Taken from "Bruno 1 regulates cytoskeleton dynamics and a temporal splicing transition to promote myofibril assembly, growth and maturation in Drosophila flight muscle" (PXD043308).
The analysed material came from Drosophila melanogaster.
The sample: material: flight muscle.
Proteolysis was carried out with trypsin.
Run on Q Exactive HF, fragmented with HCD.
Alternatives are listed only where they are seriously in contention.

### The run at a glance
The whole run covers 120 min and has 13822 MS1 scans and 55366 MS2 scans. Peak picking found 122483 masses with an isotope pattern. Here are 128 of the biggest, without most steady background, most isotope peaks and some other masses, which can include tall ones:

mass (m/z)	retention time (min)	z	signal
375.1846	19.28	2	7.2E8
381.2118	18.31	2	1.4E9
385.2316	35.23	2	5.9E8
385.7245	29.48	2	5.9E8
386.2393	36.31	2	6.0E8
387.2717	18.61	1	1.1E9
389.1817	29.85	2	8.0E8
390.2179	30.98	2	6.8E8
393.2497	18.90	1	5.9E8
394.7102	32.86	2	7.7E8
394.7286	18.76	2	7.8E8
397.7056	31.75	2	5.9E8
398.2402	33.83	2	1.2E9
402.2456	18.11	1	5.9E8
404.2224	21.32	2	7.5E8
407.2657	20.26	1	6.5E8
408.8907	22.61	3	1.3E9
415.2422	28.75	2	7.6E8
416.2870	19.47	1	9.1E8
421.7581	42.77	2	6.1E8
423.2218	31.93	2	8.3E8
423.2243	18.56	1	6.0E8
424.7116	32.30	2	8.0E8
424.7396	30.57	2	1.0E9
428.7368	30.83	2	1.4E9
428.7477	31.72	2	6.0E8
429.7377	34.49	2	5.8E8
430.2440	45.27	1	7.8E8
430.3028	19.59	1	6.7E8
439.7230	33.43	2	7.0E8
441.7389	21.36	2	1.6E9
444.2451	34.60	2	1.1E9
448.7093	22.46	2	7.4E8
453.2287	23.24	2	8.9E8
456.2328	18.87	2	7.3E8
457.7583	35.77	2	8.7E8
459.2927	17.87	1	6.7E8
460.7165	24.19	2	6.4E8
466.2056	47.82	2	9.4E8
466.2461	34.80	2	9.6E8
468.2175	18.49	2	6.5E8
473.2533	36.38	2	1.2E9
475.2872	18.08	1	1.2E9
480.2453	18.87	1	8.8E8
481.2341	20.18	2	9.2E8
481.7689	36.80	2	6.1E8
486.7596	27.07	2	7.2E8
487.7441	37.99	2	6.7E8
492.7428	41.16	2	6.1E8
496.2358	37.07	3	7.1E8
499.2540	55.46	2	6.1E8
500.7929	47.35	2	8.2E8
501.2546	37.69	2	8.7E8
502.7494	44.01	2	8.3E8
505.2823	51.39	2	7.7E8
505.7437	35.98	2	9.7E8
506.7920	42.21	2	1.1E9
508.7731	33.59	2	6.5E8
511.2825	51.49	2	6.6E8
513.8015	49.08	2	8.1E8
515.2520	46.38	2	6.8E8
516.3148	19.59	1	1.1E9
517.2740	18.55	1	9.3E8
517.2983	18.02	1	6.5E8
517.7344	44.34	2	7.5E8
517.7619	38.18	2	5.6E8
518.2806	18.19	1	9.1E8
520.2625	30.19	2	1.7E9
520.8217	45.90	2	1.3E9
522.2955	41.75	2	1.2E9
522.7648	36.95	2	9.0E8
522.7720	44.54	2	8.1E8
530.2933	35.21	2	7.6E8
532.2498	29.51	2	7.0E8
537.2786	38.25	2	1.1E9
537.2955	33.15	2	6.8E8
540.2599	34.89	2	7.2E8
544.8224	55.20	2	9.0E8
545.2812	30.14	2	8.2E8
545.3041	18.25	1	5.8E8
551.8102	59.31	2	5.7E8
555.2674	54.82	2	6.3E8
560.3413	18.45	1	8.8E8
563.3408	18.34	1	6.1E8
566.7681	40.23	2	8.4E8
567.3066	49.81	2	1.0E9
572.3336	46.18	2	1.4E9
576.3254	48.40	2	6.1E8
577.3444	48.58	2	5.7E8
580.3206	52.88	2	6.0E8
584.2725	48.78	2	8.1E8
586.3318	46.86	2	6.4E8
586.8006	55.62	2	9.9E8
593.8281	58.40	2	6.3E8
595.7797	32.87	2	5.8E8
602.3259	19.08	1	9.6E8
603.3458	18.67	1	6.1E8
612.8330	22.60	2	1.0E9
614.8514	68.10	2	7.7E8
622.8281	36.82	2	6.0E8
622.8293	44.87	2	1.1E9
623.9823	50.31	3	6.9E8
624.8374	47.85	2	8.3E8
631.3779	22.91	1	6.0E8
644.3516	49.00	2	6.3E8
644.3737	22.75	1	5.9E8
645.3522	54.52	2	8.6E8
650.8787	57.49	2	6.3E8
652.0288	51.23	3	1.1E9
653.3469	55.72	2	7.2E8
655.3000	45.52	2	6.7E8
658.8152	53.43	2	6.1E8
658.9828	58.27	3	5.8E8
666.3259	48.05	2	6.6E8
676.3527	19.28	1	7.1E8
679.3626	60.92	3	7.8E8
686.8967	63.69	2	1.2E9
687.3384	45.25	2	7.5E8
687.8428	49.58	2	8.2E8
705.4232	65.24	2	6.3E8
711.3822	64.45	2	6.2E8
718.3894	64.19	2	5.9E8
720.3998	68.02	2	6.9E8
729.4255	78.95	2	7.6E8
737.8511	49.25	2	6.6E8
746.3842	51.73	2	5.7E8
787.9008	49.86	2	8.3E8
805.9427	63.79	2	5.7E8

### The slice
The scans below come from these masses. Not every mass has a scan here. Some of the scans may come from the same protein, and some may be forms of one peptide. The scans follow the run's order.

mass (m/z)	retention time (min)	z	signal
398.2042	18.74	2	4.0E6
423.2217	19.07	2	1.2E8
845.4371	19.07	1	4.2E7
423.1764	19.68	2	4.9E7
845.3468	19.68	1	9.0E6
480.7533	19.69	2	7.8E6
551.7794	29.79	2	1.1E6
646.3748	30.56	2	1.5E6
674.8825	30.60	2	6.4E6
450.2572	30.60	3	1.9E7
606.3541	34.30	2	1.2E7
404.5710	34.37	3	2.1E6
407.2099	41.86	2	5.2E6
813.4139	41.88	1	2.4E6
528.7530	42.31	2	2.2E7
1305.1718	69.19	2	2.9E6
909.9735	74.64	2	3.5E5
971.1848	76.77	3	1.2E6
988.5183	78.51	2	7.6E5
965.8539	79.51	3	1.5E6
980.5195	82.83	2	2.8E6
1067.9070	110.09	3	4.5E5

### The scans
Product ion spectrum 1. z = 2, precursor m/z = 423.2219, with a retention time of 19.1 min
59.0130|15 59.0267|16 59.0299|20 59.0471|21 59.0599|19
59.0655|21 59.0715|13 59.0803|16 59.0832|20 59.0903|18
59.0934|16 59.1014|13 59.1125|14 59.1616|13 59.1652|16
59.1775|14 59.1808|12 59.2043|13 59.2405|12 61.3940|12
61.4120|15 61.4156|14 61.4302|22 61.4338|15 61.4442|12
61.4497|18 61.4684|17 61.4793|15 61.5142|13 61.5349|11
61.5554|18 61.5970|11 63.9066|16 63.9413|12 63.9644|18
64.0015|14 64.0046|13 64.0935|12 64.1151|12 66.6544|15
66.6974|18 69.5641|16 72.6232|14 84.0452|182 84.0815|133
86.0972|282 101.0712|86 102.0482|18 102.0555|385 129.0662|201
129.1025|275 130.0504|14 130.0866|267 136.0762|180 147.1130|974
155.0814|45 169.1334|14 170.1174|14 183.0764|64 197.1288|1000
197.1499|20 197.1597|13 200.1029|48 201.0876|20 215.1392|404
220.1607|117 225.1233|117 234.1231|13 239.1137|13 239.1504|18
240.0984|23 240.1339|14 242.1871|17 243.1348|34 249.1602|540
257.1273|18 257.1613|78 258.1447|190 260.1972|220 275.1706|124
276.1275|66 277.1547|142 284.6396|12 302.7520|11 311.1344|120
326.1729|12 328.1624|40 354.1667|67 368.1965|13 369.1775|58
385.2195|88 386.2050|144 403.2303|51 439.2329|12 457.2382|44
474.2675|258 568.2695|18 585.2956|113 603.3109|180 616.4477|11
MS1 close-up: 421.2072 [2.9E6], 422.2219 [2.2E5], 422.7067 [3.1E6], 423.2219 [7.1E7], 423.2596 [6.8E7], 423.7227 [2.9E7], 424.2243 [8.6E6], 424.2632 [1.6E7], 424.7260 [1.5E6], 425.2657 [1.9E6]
Best hit: EIEAQQK
ID confidence: high
Other candidates: none
From: ATP synthase F(0) complex subunit e, mitochondrial (ATPsynE, O77134)
Assignments:
147.11	y1
275.17	y2
403.23	y3
474.27	y4
603.31	y5
243.13	b2
129.10	y1-H2O
130.09	y1-NH3
257.16	y2-H2O
258.14	y2-NH3
385.22	y3-H2O
386.21	y3-NH3
457.24	y4-NH3
585.30	y5-H2O
225.12	b2-H2O
354.17	b3-H2O
102.06	a1
215.14	a2
183.08	internal EA-H2O
200.10	internal AQ
201.09	internal EA
328.16	internal AQQ
84.05	imm. E-H2O
84.08	imm. K-NH3
86.10	imm. L/I
101.07	imm. Q

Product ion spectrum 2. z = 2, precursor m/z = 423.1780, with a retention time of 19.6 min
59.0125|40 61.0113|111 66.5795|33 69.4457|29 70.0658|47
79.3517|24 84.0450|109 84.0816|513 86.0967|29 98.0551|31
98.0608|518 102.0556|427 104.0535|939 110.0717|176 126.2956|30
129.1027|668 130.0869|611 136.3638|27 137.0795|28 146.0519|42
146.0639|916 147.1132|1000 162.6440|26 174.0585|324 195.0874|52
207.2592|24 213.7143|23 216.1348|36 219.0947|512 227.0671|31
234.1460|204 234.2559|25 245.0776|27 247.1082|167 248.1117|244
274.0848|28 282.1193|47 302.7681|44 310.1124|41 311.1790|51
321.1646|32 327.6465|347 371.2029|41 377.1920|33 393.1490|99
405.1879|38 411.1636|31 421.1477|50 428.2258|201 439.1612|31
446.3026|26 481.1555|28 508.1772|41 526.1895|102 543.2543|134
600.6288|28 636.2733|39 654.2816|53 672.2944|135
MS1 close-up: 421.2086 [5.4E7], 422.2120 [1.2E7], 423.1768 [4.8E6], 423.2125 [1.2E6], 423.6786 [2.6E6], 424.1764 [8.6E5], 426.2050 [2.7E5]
Best hit: (ac)-MEDGHSK
ID confidence: high
Other candidates: none
From: Calcium-transporting ATPase sarcoplasmic/endoplasmic reticulum type (SERCA, P22700)
Assignments:
147.11	y1
234.15	y2
371.20	y3
428.23	y4
543.25	y5
672.29	y6
174.06	b1
129.10	y1-H2O
130.09	y1-NH3
216.13	y2-H2O
654.28	y6-H2O
327.65	y6-H2O++
146.06	a1
195.09	internal GH
227.07	internal ED-H2O
245.08	internal ED
282.12	internal GHS
310.11	internal DGH
439.16	internal EDGH
84.05	imm. E-H2O
84.08	imm. K-NH3
102.06	imm. E
104.05	imm. M
110.07	imm. H

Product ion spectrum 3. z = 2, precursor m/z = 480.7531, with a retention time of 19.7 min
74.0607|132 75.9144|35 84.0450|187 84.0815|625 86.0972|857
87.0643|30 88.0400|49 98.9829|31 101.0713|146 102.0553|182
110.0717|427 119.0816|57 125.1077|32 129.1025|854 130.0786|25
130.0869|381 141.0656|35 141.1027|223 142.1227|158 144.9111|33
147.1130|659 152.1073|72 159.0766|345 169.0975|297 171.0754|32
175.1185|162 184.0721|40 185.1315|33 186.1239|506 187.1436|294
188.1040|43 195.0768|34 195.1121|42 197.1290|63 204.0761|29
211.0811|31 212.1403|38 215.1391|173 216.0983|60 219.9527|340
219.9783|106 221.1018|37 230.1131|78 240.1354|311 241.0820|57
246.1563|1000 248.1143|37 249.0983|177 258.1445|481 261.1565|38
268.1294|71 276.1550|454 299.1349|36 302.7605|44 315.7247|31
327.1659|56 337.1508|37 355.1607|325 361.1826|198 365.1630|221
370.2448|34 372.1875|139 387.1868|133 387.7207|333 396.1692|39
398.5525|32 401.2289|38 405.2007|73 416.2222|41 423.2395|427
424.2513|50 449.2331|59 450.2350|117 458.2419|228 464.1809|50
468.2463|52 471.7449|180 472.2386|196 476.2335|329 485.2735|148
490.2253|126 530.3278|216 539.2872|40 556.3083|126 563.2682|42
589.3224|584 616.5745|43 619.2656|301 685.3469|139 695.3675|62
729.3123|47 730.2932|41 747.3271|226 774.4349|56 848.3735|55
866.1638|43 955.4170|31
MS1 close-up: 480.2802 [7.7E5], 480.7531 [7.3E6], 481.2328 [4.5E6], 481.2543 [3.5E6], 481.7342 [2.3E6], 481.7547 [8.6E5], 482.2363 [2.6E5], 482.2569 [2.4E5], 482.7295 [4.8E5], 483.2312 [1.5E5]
Best hit: DAK(cam)LAEEK
ID confidence: medium
Other candidates: none
From: ATP synthase F(0) complex subunit e, mitochondrial (ATPsynE, O77134), if the peptide is right
Assignments:
147.11	y1
276.16	y2
405.20	y3
476.23	y4
589.32	y5
774.43	y6
387.72	y6++
423.24	y7++
372.19	b3
485.27	b4
556.31	b5
685.35	b6
129.10	y1-H2O
130.09	y1-NH3
258.14	y2-H2O
387.19	y3-H2O
355.16	b3-NH3
468.25	b4-NH3
539.29	b5-NH3
88.04	a1
159.08	a2
471.74	p-H2O++
472.24	p-NH3++
370.24	internal AK(cam)L
84.05	imm. E-H2O
84.08	imm. K-NH3
86.10	imm. L/I
102.06	imm. E

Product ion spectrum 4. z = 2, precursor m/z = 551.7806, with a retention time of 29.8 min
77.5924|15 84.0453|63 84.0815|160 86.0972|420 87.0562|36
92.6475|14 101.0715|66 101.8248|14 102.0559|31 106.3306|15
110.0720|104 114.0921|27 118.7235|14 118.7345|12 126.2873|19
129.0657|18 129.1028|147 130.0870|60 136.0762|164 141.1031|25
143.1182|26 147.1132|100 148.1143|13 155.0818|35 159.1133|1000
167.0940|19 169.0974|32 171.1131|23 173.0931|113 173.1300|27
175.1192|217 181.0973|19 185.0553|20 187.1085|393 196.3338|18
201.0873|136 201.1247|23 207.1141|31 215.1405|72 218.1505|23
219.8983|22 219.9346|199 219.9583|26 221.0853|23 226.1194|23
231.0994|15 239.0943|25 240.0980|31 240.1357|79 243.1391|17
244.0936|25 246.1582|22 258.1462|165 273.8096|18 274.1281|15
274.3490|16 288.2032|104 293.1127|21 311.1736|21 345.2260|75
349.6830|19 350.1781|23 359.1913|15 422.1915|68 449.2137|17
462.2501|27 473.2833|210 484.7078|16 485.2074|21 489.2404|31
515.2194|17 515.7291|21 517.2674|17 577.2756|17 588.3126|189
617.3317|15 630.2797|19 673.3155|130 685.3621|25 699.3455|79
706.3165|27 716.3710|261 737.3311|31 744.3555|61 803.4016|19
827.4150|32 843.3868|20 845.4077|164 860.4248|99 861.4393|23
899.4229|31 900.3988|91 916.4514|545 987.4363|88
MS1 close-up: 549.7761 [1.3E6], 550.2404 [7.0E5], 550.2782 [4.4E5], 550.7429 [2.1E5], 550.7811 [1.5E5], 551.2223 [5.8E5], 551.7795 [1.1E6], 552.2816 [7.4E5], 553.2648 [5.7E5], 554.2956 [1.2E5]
Best hit: SVAEQDQGLR
ID confidence: high
Other candidates: none
From: Starvin, isoform E (stv, A8JNS4)
Assignments:
175.12	y1
288.20	y2
345.23	y3
473.28	y4
588.31	y5
716.37	y6
845.41	y7
916.45	y8
187.11	b2
258.15	b3
630.28	b6
699.35	y6-NH3
349.68	y6-H2O++
350.18	y6-NH3++
899.42	y8-NH3
169.10	b2-H2O
240.14	b3-H2O
159.11	a2
143.12	internal VA-CO
171.11	internal VA
173.09	internal AE-CO
201.09	internal AE
244.09	internal QD
84.05	imm. E-H2O
86.10	imm. L/I
101.07	imm. Q
102.06	imm. E

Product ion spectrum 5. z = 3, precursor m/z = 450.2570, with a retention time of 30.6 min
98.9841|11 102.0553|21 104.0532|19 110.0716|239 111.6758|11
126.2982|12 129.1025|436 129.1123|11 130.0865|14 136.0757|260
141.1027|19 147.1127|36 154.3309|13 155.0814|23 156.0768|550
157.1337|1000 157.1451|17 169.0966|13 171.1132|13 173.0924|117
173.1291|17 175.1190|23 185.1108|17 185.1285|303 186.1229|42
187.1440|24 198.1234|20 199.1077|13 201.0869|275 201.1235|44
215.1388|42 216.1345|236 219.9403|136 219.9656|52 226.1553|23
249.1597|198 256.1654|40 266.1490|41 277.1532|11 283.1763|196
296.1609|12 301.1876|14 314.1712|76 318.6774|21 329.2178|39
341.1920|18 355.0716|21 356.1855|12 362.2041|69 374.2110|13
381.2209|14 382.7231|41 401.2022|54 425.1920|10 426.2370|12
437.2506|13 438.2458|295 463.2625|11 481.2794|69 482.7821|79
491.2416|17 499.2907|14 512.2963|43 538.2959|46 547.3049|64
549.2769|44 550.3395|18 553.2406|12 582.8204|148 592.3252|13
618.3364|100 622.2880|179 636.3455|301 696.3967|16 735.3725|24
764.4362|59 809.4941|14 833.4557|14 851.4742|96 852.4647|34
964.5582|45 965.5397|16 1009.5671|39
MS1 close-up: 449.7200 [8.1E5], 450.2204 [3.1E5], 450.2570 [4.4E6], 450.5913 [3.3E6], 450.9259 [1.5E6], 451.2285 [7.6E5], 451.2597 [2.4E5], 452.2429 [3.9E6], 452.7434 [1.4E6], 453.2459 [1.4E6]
Best hit: ALAELSKPTPK(cam)H
ID confidence: fairly high
Other candidates: none
From: ATP synthase F(0) complex subunit e, mitochondrial (ATPsynE, O77134)
Assignments:
156.08	y1
341.19	y2
438.25	y3
636.35	y5
318.68	y5++
764.44	y6
382.72	y6++
851.47	y7
426.24	y7++
964.56	y8
482.78	y8++
547.30	y9++
582.82	y10++
185.13	b2
256.17	b3
618.34	y5-H2O
374.21	y6-NH3++
833.46	y7-H2O
538.30	y9-H2O++
696.40	b7-NH3
157.13	a2
171.11	internal PT-CO
173.09	internal AE-CO
173.13	internal LS-CO
198.12	internal SK-H2O
199.11	internal PT
201.09	internal AE
201.12	internal LS
216.13	internal SK
226.16	internal KP
283.18	internal PK(cam)
296.16	internal PTP
314.17	internal LAE
329.22	internal LSK
401.20	internal AELS
481.28	internal PTPK(cam)
102.06	imm. E
110.07	imm. H

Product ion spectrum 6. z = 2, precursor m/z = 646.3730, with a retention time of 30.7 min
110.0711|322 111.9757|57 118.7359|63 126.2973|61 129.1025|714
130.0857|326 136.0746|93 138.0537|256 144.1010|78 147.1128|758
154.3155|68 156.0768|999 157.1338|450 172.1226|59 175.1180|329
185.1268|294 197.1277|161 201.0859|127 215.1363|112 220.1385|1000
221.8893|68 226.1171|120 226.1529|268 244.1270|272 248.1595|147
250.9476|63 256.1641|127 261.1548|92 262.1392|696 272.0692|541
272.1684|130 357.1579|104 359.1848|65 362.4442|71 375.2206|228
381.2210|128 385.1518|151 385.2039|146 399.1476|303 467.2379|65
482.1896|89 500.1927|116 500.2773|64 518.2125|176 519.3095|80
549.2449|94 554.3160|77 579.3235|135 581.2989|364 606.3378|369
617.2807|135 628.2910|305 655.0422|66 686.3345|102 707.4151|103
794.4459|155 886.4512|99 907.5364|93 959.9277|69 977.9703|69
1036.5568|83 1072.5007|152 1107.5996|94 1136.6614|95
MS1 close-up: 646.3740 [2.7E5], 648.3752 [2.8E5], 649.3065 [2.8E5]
Relative to scan 5, this peptide measures about 57.02 Da lighter. Shared peaks include scan 5's b2, b3 and y1. Moved by the same mass: scan 5's y3 to 381.22, y5 to 579.32, y6 to 707.42, y7 to 794.45, y8 to 907.54.
Best hit: ALAELSKPTPKH
ID confidence: high
Other candidates: none
From: ATP synthase F(0) complex subunit e, mitochondrial (ATPsynE, O77134)
Assignments:
156.08	y1
381.22	y3
579.32	y5
707.42	y6
794.45	y7
907.54	y8
1036.56	y9
1107.60	y10
554.32	y10++
185.13	b2
256.16	b3
385.20	b4
1136.66	b11
157.13	a2
110.07	imm. H

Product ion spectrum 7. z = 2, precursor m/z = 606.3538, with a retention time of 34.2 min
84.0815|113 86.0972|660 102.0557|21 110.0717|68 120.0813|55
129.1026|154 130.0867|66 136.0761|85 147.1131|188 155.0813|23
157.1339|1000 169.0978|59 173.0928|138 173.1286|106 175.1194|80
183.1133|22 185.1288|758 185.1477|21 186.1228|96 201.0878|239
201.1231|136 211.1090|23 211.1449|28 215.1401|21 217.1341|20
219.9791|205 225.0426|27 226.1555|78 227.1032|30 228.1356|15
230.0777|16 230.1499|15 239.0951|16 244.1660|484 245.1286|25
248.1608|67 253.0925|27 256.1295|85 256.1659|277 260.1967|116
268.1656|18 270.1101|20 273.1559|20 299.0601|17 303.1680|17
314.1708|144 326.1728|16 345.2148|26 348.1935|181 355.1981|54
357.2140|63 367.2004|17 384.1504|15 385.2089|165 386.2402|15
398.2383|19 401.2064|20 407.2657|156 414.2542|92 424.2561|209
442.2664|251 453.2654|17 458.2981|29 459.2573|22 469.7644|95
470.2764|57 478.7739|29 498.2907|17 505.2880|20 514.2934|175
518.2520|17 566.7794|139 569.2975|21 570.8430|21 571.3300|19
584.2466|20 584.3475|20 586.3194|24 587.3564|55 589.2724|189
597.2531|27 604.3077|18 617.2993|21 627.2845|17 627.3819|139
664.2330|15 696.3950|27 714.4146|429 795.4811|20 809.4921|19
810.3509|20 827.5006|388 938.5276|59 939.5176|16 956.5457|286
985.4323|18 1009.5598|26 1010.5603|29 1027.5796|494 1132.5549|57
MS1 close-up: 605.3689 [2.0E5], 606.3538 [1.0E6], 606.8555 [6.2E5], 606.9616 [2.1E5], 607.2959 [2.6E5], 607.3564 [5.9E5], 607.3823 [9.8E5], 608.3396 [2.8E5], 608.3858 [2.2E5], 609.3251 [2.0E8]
Against scan 6, the neutral mass is about 80.04 Da lighter. Shared peaks include scan 6's b2, b3 and b4. Shifted by that mass, divided by the ion's charge: that scan's y6 to 627.38 (y5 here), y7 to 714.41 (y6 here), y8 to 827.50 (y7 here), y10 to 1027.58 (y9 here), y10++ to 514.29 (y9++ here).
Best hit: ALAELSK(cam)PTPK
ID confidence: medium
Other candidates: none
From: ATP synthase F(0) complex subunit e, mitochondrial (ATPsynE, O77134), if the peptide is right
Assignments:
147.11	y1
244.17	y2
345.21	y3
442.27	y4
627.38	y5
714.41	y6
827.50	y7
414.25	y7++
956.55	y8
478.77	y8++
1027.58	y9
514.29	y9++
185.13	b2
256.17	b3
385.21	b4
498.29	b5
129.10	y1-H2O
130.09	y1-NH3
226.16	y2-H2O
424.26	y4-H2O
809.49	y7-H2O
938.53	y8-H2O
939.52	y8-NH3
1010.56	y9-NH3
505.29	y9-H2O++
367.20	b4-H2O
157.13	a2
357.21	a4
173.09	internal AE-CO
173.13	internal LS-CO
183.11	internal LS-H2O
201.09	internal AE
201.12	internal LS
273.16	internal SK(cam)
314.17	internal LAE
386.24	internal LSK(cam)
401.21	internal AELS
84.08	imm. K-NH3
86.10	imm. L/I
102.06	imm. E

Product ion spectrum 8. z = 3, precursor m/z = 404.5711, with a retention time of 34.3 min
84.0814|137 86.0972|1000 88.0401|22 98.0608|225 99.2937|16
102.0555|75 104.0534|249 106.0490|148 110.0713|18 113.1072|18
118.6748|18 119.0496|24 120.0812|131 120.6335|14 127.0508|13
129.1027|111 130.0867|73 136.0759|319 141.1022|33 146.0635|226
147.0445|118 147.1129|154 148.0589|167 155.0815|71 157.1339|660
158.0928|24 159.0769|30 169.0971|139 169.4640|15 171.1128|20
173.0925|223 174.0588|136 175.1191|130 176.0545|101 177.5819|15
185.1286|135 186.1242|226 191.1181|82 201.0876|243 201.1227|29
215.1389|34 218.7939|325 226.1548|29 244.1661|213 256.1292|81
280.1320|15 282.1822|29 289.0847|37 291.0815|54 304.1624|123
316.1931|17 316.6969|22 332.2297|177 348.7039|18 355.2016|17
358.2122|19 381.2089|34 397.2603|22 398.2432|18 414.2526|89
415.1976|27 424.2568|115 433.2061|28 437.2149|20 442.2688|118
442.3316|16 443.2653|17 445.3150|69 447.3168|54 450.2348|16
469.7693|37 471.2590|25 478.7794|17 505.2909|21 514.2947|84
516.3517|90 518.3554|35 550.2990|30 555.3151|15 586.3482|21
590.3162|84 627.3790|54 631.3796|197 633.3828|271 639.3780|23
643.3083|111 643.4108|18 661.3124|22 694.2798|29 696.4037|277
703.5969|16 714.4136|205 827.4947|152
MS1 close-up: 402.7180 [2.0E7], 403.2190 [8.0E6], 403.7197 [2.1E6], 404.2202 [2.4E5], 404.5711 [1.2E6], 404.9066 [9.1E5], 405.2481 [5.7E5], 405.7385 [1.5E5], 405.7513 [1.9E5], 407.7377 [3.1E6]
Relative to scan 6, this peptide measures about 80.04 Da lighter. Recurring here: scan 6's b2. Moved by the same mass, divided by the ion's charge: that scan's y6 to 627.38 (y5 here), y7 to 714.41 (y6 here), y8 to 827.49 (y7 here), y10++ to 514.29 (y9++ here).
Best hit: ALAELSK(cam)PTPK
ID confidence: fairly high
Other candidates: none
From: ATP synthase F(0) complex subunit e, mitochondrial (ATPsynE, O77134)
Assignments:
147.11	y1
244.17	y2
442.27	y4
627.38	y5
714.41	y6
827.49	y7
414.25	y7++
478.78	y8++
514.29	y9++
185.13	b2
129.10	y1-H2O
130.09	y1-NH3
226.15	y2-H2O
424.26	y4-H2O
696.40	y6-H2O
348.70	y6-H2O++
469.77	y8-H2O++
505.29	y9-H2O++
157.13	a2
471.26	internal SK(cam)PT
84.08	imm. K-NH3
86.10	imm. L/I
102.06	imm. E

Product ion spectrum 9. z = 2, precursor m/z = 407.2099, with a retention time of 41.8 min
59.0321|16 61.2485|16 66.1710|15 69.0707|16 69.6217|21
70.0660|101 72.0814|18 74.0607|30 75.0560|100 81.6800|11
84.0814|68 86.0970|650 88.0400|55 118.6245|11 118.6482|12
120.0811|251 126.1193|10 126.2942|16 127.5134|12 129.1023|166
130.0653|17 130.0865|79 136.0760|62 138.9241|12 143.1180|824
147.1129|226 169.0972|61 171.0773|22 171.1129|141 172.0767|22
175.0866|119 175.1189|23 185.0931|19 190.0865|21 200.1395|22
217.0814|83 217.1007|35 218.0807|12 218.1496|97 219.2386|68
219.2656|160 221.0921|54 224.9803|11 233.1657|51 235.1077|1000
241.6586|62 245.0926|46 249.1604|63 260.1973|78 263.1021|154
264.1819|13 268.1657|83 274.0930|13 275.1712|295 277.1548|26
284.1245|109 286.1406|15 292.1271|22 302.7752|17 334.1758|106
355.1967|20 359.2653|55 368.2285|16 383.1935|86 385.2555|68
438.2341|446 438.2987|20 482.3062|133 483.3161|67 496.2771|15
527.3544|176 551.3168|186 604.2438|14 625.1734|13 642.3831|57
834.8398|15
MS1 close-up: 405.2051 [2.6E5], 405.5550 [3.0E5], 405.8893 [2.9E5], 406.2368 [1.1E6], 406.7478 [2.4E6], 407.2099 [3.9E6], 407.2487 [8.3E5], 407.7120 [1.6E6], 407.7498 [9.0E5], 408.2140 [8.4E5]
Best hit: DFIYGAK
ID confidence: high
Other candidates: none
From: LD24657p (DmP29, Q9W0X3)
Assignments:
147.11	y1
218.15	y2
275.17	y3
438.23	y4
551.32	y5
263.10	b2
129.10	y1-H2O
130.09	y1-NH3
200.14	y2-H2O
245.09	b2-H2O
88.04	a1
235.11	a2
221.09	internal YG
249.16	internal IY-CO
277.15	internal IY
292.13	internal YGA
334.18	internal IYG
84.08	imm. K-NH3
86.10	imm. L/I
120.08	imm. F
136.08	imm. Y
Likely co-fragmented peptide: GIDPAVLK [z=2] - b2 171.11, y2 260.20, b3 286.14, y3 359.27, b4 383.19, y5 527.35, y6 642.38

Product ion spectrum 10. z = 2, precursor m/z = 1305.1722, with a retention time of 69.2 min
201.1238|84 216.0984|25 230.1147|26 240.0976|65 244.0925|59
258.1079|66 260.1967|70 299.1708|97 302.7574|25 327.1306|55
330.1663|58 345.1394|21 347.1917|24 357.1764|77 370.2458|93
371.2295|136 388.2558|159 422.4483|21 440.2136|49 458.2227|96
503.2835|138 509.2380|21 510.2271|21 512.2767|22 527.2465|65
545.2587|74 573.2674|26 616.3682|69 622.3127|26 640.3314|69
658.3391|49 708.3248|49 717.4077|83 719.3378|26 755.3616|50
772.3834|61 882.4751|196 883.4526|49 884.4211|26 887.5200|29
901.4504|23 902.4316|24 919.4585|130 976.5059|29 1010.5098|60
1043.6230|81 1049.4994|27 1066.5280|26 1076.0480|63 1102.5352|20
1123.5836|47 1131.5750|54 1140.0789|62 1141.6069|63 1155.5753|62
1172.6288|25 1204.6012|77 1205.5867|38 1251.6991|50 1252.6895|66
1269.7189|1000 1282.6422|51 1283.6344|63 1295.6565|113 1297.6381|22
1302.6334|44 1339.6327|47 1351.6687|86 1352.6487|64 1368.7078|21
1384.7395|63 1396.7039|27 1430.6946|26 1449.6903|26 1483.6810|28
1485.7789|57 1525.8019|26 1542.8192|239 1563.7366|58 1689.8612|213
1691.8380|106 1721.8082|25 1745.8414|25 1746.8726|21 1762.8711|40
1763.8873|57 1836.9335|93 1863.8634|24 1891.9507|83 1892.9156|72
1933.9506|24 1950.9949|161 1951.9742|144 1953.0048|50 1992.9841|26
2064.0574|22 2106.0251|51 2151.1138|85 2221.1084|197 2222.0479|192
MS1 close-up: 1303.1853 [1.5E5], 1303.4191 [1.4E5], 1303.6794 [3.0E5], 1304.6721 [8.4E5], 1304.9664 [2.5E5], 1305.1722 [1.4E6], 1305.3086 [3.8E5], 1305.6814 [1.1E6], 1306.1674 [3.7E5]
Best hit: TVEQSLNFFGTDPERGLTLDQIK picked at isotope +1
ID confidence: high
Other candidates: none
From: Calcium-transporting ATPase sarcoplasmic/endoplasmic reticulum type (SERCA, P22700)
Assignments:
260.20	y2
388.26	y3
503.28	y4
616.37	y5
717.41	y6
887.52	y8
1043.62	y9
1269.72	y11
1384.74	y12
1485.78	y13
1542.82	y14
1689.86	y15
1836.93	y16
1950.99	y17
2064.06	y18
2151.11	y19
1076.05	y19++
1140.08	y20++
1204.60	y21++
201.12	b2
330.17	b3
458.22	b4
545.26	b5
658.34	b6
772.38	b7
919.46	b8
1066.53	b9
1339.63	b12
1721.81	b15
1891.95	b17
1992.98	b18
2106.03	b19
2221.11	b20
370.25	y3-H2O
371.23	y3-NH3
1251.70	y11-H2O
1252.69	y11-NH3
1525.80	y14-NH3
1933.95	y17-NH3
1131.58	y20-NH3++
440.21	b4-H2O
527.25	b5-H2O
640.33	b6-H2O
755.36	b7-NH3
901.45	b8-H2O
902.43	b8-NH3
1049.50	b9-NH3
1102.54	b20-NH3++
1295.66	p-H2O++
216.10	internal QS
230.11	internal EQ-CO
240.10	internal EQ-H2O
244.09	internal DQ
258.11	internal EQ
327.13	internal EQS-H2O
345.14	internal EQS
357.18	internal VEQ

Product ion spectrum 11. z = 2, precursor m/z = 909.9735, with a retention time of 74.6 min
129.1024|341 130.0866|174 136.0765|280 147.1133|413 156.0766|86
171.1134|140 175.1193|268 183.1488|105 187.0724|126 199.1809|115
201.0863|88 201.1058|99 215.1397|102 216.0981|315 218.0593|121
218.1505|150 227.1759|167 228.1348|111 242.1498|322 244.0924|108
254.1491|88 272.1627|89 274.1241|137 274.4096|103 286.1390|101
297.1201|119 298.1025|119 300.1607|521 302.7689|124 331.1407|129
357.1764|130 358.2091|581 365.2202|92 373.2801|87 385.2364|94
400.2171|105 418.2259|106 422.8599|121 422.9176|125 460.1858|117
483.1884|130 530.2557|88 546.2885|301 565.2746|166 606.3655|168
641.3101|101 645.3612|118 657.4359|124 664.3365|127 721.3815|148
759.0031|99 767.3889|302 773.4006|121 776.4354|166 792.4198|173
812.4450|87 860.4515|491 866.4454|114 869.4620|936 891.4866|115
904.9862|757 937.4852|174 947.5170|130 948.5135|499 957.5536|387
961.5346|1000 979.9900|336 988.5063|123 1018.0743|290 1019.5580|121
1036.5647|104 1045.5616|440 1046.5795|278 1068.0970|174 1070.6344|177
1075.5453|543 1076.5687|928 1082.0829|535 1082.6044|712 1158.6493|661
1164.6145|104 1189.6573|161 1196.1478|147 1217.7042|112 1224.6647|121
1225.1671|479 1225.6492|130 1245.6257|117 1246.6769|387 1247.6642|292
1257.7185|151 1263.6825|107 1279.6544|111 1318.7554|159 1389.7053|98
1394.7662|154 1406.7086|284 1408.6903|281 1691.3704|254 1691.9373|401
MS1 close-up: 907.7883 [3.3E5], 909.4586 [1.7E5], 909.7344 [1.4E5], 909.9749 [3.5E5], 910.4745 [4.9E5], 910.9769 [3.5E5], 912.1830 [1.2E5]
Best hit: ADLIC(cam)GLGAGVADQLFAK
ID confidence: high
Other candidates: none
From: Sugar phosphate phosphatase (CG11474, Q86NX6)
Assignments:
147.11	y1
218.15	y2
365.22	y3
606.37	y5
721.38	y6
792.42	y7
891.49	y8
948.51	y9
1019.56	y10
1076.57	y11
1189.66	y12
1246.68	y13
1406.71	y14
187.07	b2
300.16	b3
129.10	y1-H2O
130.09	y1-NH3
1389.71	y14-NH3
272.16	a3
228.13	internal GLG
242.15	internal LGA
286.14	internal VAD
331.14	internal IC(cam)G
357.18	internal DQL
Likely co-fragmented peptide: EIGRQAALTRNVLEADALLGAIDGISQSQVQEAAK [z=4] - y5 546.29, y6 645.36, y8 860.45, y9 988.51

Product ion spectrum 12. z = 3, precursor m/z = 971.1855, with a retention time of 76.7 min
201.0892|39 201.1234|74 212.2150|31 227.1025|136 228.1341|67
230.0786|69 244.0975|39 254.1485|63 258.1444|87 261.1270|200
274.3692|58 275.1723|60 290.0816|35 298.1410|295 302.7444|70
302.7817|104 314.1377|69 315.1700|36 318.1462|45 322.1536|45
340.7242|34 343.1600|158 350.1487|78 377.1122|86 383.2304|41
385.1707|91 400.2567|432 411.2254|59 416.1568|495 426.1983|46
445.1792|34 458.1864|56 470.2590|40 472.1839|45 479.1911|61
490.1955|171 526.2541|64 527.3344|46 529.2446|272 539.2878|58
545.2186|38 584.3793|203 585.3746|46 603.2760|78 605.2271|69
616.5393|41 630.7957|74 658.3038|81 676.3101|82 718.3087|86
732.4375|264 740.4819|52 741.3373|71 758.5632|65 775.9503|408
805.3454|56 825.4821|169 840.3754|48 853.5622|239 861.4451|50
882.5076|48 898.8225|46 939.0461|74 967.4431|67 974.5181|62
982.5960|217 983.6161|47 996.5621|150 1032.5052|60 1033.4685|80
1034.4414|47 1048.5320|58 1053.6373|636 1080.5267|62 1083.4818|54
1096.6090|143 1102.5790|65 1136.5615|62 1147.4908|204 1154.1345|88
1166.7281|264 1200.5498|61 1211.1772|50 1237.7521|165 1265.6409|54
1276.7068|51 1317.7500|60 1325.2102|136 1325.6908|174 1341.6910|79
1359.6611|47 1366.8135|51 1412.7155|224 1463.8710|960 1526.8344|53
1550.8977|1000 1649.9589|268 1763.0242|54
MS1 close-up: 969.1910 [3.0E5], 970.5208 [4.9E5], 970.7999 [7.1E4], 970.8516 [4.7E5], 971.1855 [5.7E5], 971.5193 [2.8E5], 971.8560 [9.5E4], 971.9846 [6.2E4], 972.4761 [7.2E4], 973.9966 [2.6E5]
Best hit: LM(ox)GGDLDSLDNLVSPEAIAELRPVIQK picked at isotope +2
ID confidence: high
Other candidates: none
From: LD24657p (DmP29, Q9W0X3)
Assignments:
275.17	y2
584.38	y5
740.48	y6
853.56	y7
982.60	y8
1053.64	y9
527.33	y9++
1166.73	y10
1237.75	y11
1366.81	y12
1463.87	y13
732.44	y13++
1550.90	y14
775.95	y14++
1649.96	y15
825.48	y15++
1763.02	y16
939.05	y17++
996.56	y18++
1096.61	y20++
1154.13	y21++
1325.21	y25++
261.13	b2
318.15	b3
490.20	b5
603.28	b6
718.31	b7
805.35	b8
1033.47	b10
1147.49	b11
1359.66	b13
258.14	y2-NH3
254.15	b3-CH4SO
426.20	b5-CH4SO
472.18	b5-H2O
741.34	b8-CH4SO
201.09	internal EA
201.12	internal SL
227.10	internal PE
228.13	internal NL
230.08	internal DN
298.14	internal PEA
314.14	internal SPE
343.16	internal LDN
377.11	internal M(ox)GGD
385.17	internal SPEA
411.23	internal PEAI

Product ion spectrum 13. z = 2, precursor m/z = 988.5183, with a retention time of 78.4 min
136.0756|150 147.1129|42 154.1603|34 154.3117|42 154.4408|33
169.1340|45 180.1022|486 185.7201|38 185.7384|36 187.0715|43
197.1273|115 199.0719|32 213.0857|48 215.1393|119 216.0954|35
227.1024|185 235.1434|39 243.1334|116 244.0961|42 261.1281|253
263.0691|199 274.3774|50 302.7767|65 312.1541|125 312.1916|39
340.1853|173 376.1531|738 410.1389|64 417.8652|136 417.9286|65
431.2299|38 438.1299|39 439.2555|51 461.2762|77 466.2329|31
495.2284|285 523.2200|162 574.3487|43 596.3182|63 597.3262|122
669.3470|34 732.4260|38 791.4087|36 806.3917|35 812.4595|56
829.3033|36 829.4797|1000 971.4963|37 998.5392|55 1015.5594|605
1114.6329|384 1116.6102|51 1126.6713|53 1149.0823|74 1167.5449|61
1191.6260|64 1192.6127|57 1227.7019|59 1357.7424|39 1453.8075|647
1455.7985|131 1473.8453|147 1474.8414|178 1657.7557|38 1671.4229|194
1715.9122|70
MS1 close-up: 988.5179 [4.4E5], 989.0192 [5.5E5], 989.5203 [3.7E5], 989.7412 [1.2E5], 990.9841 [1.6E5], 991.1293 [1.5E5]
Best hit: LM(ox)DFPEIVWPSALNSLK
ID confidence: high
Other candidates: none
From: LD24657p (DmP29, Q9W0X3)
Assignments:
147.11	y1
461.28	y4
574.35	y5
732.43	y7
829.48	y8
1015.56	y9
1114.63	y10
1227.70	y11
1453.81	y13
1715.91	y15
261.13	b2
376.15	b3
523.22	b4
812.46	y8-NH3
998.54	y9-NH3
197.13	b2-CH4SO
312.15	b3-CH4SO
495.23	a4
215.14	internal EI-CO
227.10	internal PE
243.13	internal EI
263.07	internal M(ox)D
340.19	internal PEI
410.14	internal M(ox)DF
439.26	internal PEIV

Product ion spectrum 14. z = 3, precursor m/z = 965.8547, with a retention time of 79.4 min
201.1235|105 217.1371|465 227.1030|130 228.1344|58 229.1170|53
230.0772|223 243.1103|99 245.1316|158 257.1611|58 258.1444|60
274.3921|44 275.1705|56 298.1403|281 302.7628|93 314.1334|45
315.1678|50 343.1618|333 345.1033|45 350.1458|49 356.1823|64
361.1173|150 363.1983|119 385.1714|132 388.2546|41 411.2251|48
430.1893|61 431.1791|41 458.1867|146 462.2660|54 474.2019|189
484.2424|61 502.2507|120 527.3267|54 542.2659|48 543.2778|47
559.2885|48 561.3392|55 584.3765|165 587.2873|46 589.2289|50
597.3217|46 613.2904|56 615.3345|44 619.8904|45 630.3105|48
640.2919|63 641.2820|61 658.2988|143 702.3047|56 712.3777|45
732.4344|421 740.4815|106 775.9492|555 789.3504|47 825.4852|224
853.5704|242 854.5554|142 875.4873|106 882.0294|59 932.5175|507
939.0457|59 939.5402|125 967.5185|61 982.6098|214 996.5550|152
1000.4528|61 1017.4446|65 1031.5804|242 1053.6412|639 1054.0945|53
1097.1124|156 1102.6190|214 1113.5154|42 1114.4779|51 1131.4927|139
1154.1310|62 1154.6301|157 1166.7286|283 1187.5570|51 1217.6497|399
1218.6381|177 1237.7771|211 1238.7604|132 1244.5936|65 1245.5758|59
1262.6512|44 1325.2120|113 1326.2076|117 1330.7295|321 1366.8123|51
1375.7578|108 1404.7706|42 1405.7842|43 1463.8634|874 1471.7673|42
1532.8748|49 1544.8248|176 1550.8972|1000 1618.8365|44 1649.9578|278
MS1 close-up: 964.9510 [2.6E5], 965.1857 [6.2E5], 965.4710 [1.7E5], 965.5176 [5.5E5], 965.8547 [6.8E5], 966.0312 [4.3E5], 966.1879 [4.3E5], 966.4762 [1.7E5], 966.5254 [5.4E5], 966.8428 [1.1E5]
Best hit: LMGGDLDSLDNLVSPEAIAELRPVIQK picked at isotope +2
ID confidence: fairly high
Other candidates: none
From: LD24657p (DmP29, Q9W0X3)
Assignments:
275.17	y2
388.25	y3
584.38	y5
740.48	y6
853.57	y7
982.61	y8
1053.64	y9
527.33	y9++
1166.73	y10
1237.78	y11
1366.81	y12
1463.86	y13
732.43	y13++
1550.90	y14
775.95	y14++
1649.96	y15
825.49	y15++
882.03	y16++
939.05	y17++
996.56	y18++
1154.13	y21++
1325.21	y25++
245.13	b2
474.20	b5
587.29	b6
702.30	b7
789.35	b8
1017.44	b10
1131.49	b11
1244.59	b12
257.16	y2-H2O
258.14	y2-NH3
1532.87	y14-H2O
1114.48	b11-NH3
217.14	a2
559.29	a6
201.12	internal SL
227.10	internal PE
228.13	internal NL
229.12	internal DL
230.08	internal DN
298.14	internal PEA
314.13	internal SPE
343.16	internal LDN
361.12	internal MGGD
385.17	internal SPEA
411.23	internal PEAI
431.18	internal DLDS
939.54	y17++ isotope
1154.63	y21++ isotope

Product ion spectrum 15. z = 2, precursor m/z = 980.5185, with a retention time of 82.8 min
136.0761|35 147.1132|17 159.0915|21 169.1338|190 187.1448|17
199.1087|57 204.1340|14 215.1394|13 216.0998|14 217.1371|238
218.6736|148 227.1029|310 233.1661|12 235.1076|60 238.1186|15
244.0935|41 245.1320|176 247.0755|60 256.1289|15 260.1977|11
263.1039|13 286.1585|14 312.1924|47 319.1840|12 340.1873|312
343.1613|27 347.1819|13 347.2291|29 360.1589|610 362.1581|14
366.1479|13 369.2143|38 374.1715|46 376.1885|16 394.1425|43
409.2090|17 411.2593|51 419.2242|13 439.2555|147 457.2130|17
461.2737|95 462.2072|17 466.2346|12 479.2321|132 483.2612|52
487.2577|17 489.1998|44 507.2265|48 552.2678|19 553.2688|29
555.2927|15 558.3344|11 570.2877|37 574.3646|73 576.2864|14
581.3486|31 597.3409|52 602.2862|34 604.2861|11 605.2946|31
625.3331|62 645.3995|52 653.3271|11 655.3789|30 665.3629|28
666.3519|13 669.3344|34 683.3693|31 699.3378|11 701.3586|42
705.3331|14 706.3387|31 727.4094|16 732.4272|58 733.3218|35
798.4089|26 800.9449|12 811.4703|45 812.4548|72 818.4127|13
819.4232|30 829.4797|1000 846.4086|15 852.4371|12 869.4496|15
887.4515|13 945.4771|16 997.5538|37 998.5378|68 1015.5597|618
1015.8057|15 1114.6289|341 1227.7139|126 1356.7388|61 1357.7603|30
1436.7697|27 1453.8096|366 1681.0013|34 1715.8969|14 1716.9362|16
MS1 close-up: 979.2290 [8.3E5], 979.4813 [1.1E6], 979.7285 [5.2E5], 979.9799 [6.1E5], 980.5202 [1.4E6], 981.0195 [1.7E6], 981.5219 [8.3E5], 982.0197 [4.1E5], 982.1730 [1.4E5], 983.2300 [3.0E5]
Relative to scan 13, this peptide measures about 16.00 Da lighter. Shared peaks include scan 13's y4, y7, y8, y9, y10, y11, y13 and y15. Moved by the same mass: that scan's b2 to 245.13, b3 to 360.16, b4 to 507.23.
Best hit: LMDFPEIVWPSALNSLK
ID confidence: high
Other candidates: none
From: LD24657p (DmP29, Q9W0X3)
Assignments:
147.11	y1
260.20	y2
347.23	y3
461.27	y4
574.36	y5
645.40	y6
732.43	y7
829.48	y8
1015.56	y9
1114.63	y10
1227.71	y11
1356.74	y12
1453.81	y13
727.41	y13++
800.94	y14++
1715.90	y15
245.13	b2
360.16	b3
507.23	b4
604.29	b5
733.32	b6
846.41	b7
945.48	b8
811.47	y8-H2O
812.45	y8-NH3
997.55	y9-H2O
998.54	y9-NH3
1436.77	y13-NH3
217.14	a2
479.23	a4
576.29	a5
705.33	a6
818.41	a7
199.11	internal PE-CO
227.10	internal PE
235.11	internal DF-CO
238.12	internal PSA-H2O
247.08	internal MD
256.13	internal PSA
263.10	internal DF
340.19	internal PEI
369.21	internal PSAL
374.17	internal FPE
394.14	internal MDF
439.26	internal PEIV
483.26	internal PSALN
487.26	internal FPEI
489.20	internal DFPE
570.29	internal PSALNS
625.33	internal PEIVW
159.09	imm. W

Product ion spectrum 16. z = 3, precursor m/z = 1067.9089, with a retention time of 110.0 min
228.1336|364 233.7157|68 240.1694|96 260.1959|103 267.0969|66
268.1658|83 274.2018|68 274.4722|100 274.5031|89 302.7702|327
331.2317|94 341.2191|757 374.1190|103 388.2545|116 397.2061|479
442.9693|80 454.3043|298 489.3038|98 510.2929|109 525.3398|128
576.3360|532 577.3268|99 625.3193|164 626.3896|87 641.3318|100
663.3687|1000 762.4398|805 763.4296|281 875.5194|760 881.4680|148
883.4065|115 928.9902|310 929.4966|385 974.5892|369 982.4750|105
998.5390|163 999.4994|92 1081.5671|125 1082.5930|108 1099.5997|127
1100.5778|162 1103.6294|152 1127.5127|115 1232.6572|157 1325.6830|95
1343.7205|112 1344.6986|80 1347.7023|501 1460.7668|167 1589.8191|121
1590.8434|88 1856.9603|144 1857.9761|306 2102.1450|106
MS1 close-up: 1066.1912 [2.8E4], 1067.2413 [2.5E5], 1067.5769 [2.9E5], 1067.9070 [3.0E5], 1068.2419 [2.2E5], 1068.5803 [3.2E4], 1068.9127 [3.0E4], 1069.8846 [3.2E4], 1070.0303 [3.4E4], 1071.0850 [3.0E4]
Best hit: not identified
Seems to contain ions of: NILIATGSEVTPFPGIEIDEEVIVSSTGALK [z=3] - b2 228.13, y2 260.20, y3 331.23, b3 341.22, y4 388.25, b4 454.30, y5 489.30, b5 525.34, y6 576.34, b6 626.39, y7 663.37, y8 762.44, y9 875.52, y10 974.59, b11 1099.60, y11 1103.63, b13 1343.72, y13 1347.70, y15 1589.82

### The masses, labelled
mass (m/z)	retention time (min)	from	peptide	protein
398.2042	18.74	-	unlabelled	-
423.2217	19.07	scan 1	EIEAQQK	ATPsynE
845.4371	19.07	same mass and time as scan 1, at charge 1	EIEAQQK	ATPsynE
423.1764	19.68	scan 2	(ac)-MEDGHSK	SERCA
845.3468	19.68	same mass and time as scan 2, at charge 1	(ac)-MEDGHSK	SERCA
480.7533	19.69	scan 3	DAK(cam)LAEEK (uncertain)	ATPsynE, if the peptide is right
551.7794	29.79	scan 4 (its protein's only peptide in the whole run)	SVAEQDQGLR	stv (rests on one peptide)
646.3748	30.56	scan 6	ALAELSKPTPKH	ATPsynE
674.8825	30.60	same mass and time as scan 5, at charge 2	ALAELSKPTPK(cam)H	ATPsynE
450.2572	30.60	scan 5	ALAELSKPTPK(cam)H	ATPsynE
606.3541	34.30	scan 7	ALAELSK(cam)PTPK (uncertain)	ATPsynE, if the peptide is right
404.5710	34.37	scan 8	ALAELSK(cam)PTPK	ATPsynE
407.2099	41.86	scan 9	DFIYGAK	DmP29
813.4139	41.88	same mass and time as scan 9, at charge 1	DFIYGAK	DmP29
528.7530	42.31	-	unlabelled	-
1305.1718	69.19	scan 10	TVEQSLNFFGTDPERGLTLDQIK picked at isotope +1	SERCA
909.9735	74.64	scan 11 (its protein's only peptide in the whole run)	ADLIC(cam)GLGAGVADQLFAK	Sugar phosphate phosphatase (Q86NX6) (rests on one peptide)
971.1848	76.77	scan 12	LM(ox)GGDLDSLDNLVSPEAIAELRPVIQK picked at isotope +2	DmP29
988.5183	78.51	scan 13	LM(ox)DFPEIVWPSALNSLK	DmP29
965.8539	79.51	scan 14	LMGGDLDSLDNLVSPEAIAELRPVIQK picked at isotope +2	DmP29
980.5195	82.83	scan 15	LMDFPEIVWPSALNSLK	DmP29
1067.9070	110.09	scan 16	unlabelled	-

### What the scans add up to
- Scans 1, 5, 6 and 8: 3 peptides of ATP synthase F(0) complex subunit e, mitochondrial (ATPsynE, O77134). These scans cover residues 43-49 and 70-81 of its 81 residues. Scans 3 and 7 may belong here too.
- Scans 2 and 10: 2 peptides of Calcium-transporting ATPase sarcoplasmic/endoplasmic reticulum type (SERCA, P22700). These scans cover residues 1-30 of its 1020 residues.
- Scans 9, 12, 13, 14 and 15: 3 peptides of LD24657p (DmP29, Q9W0X3). These scans cover residues 71-87, 108-114 and 124-150 of its 263 residues.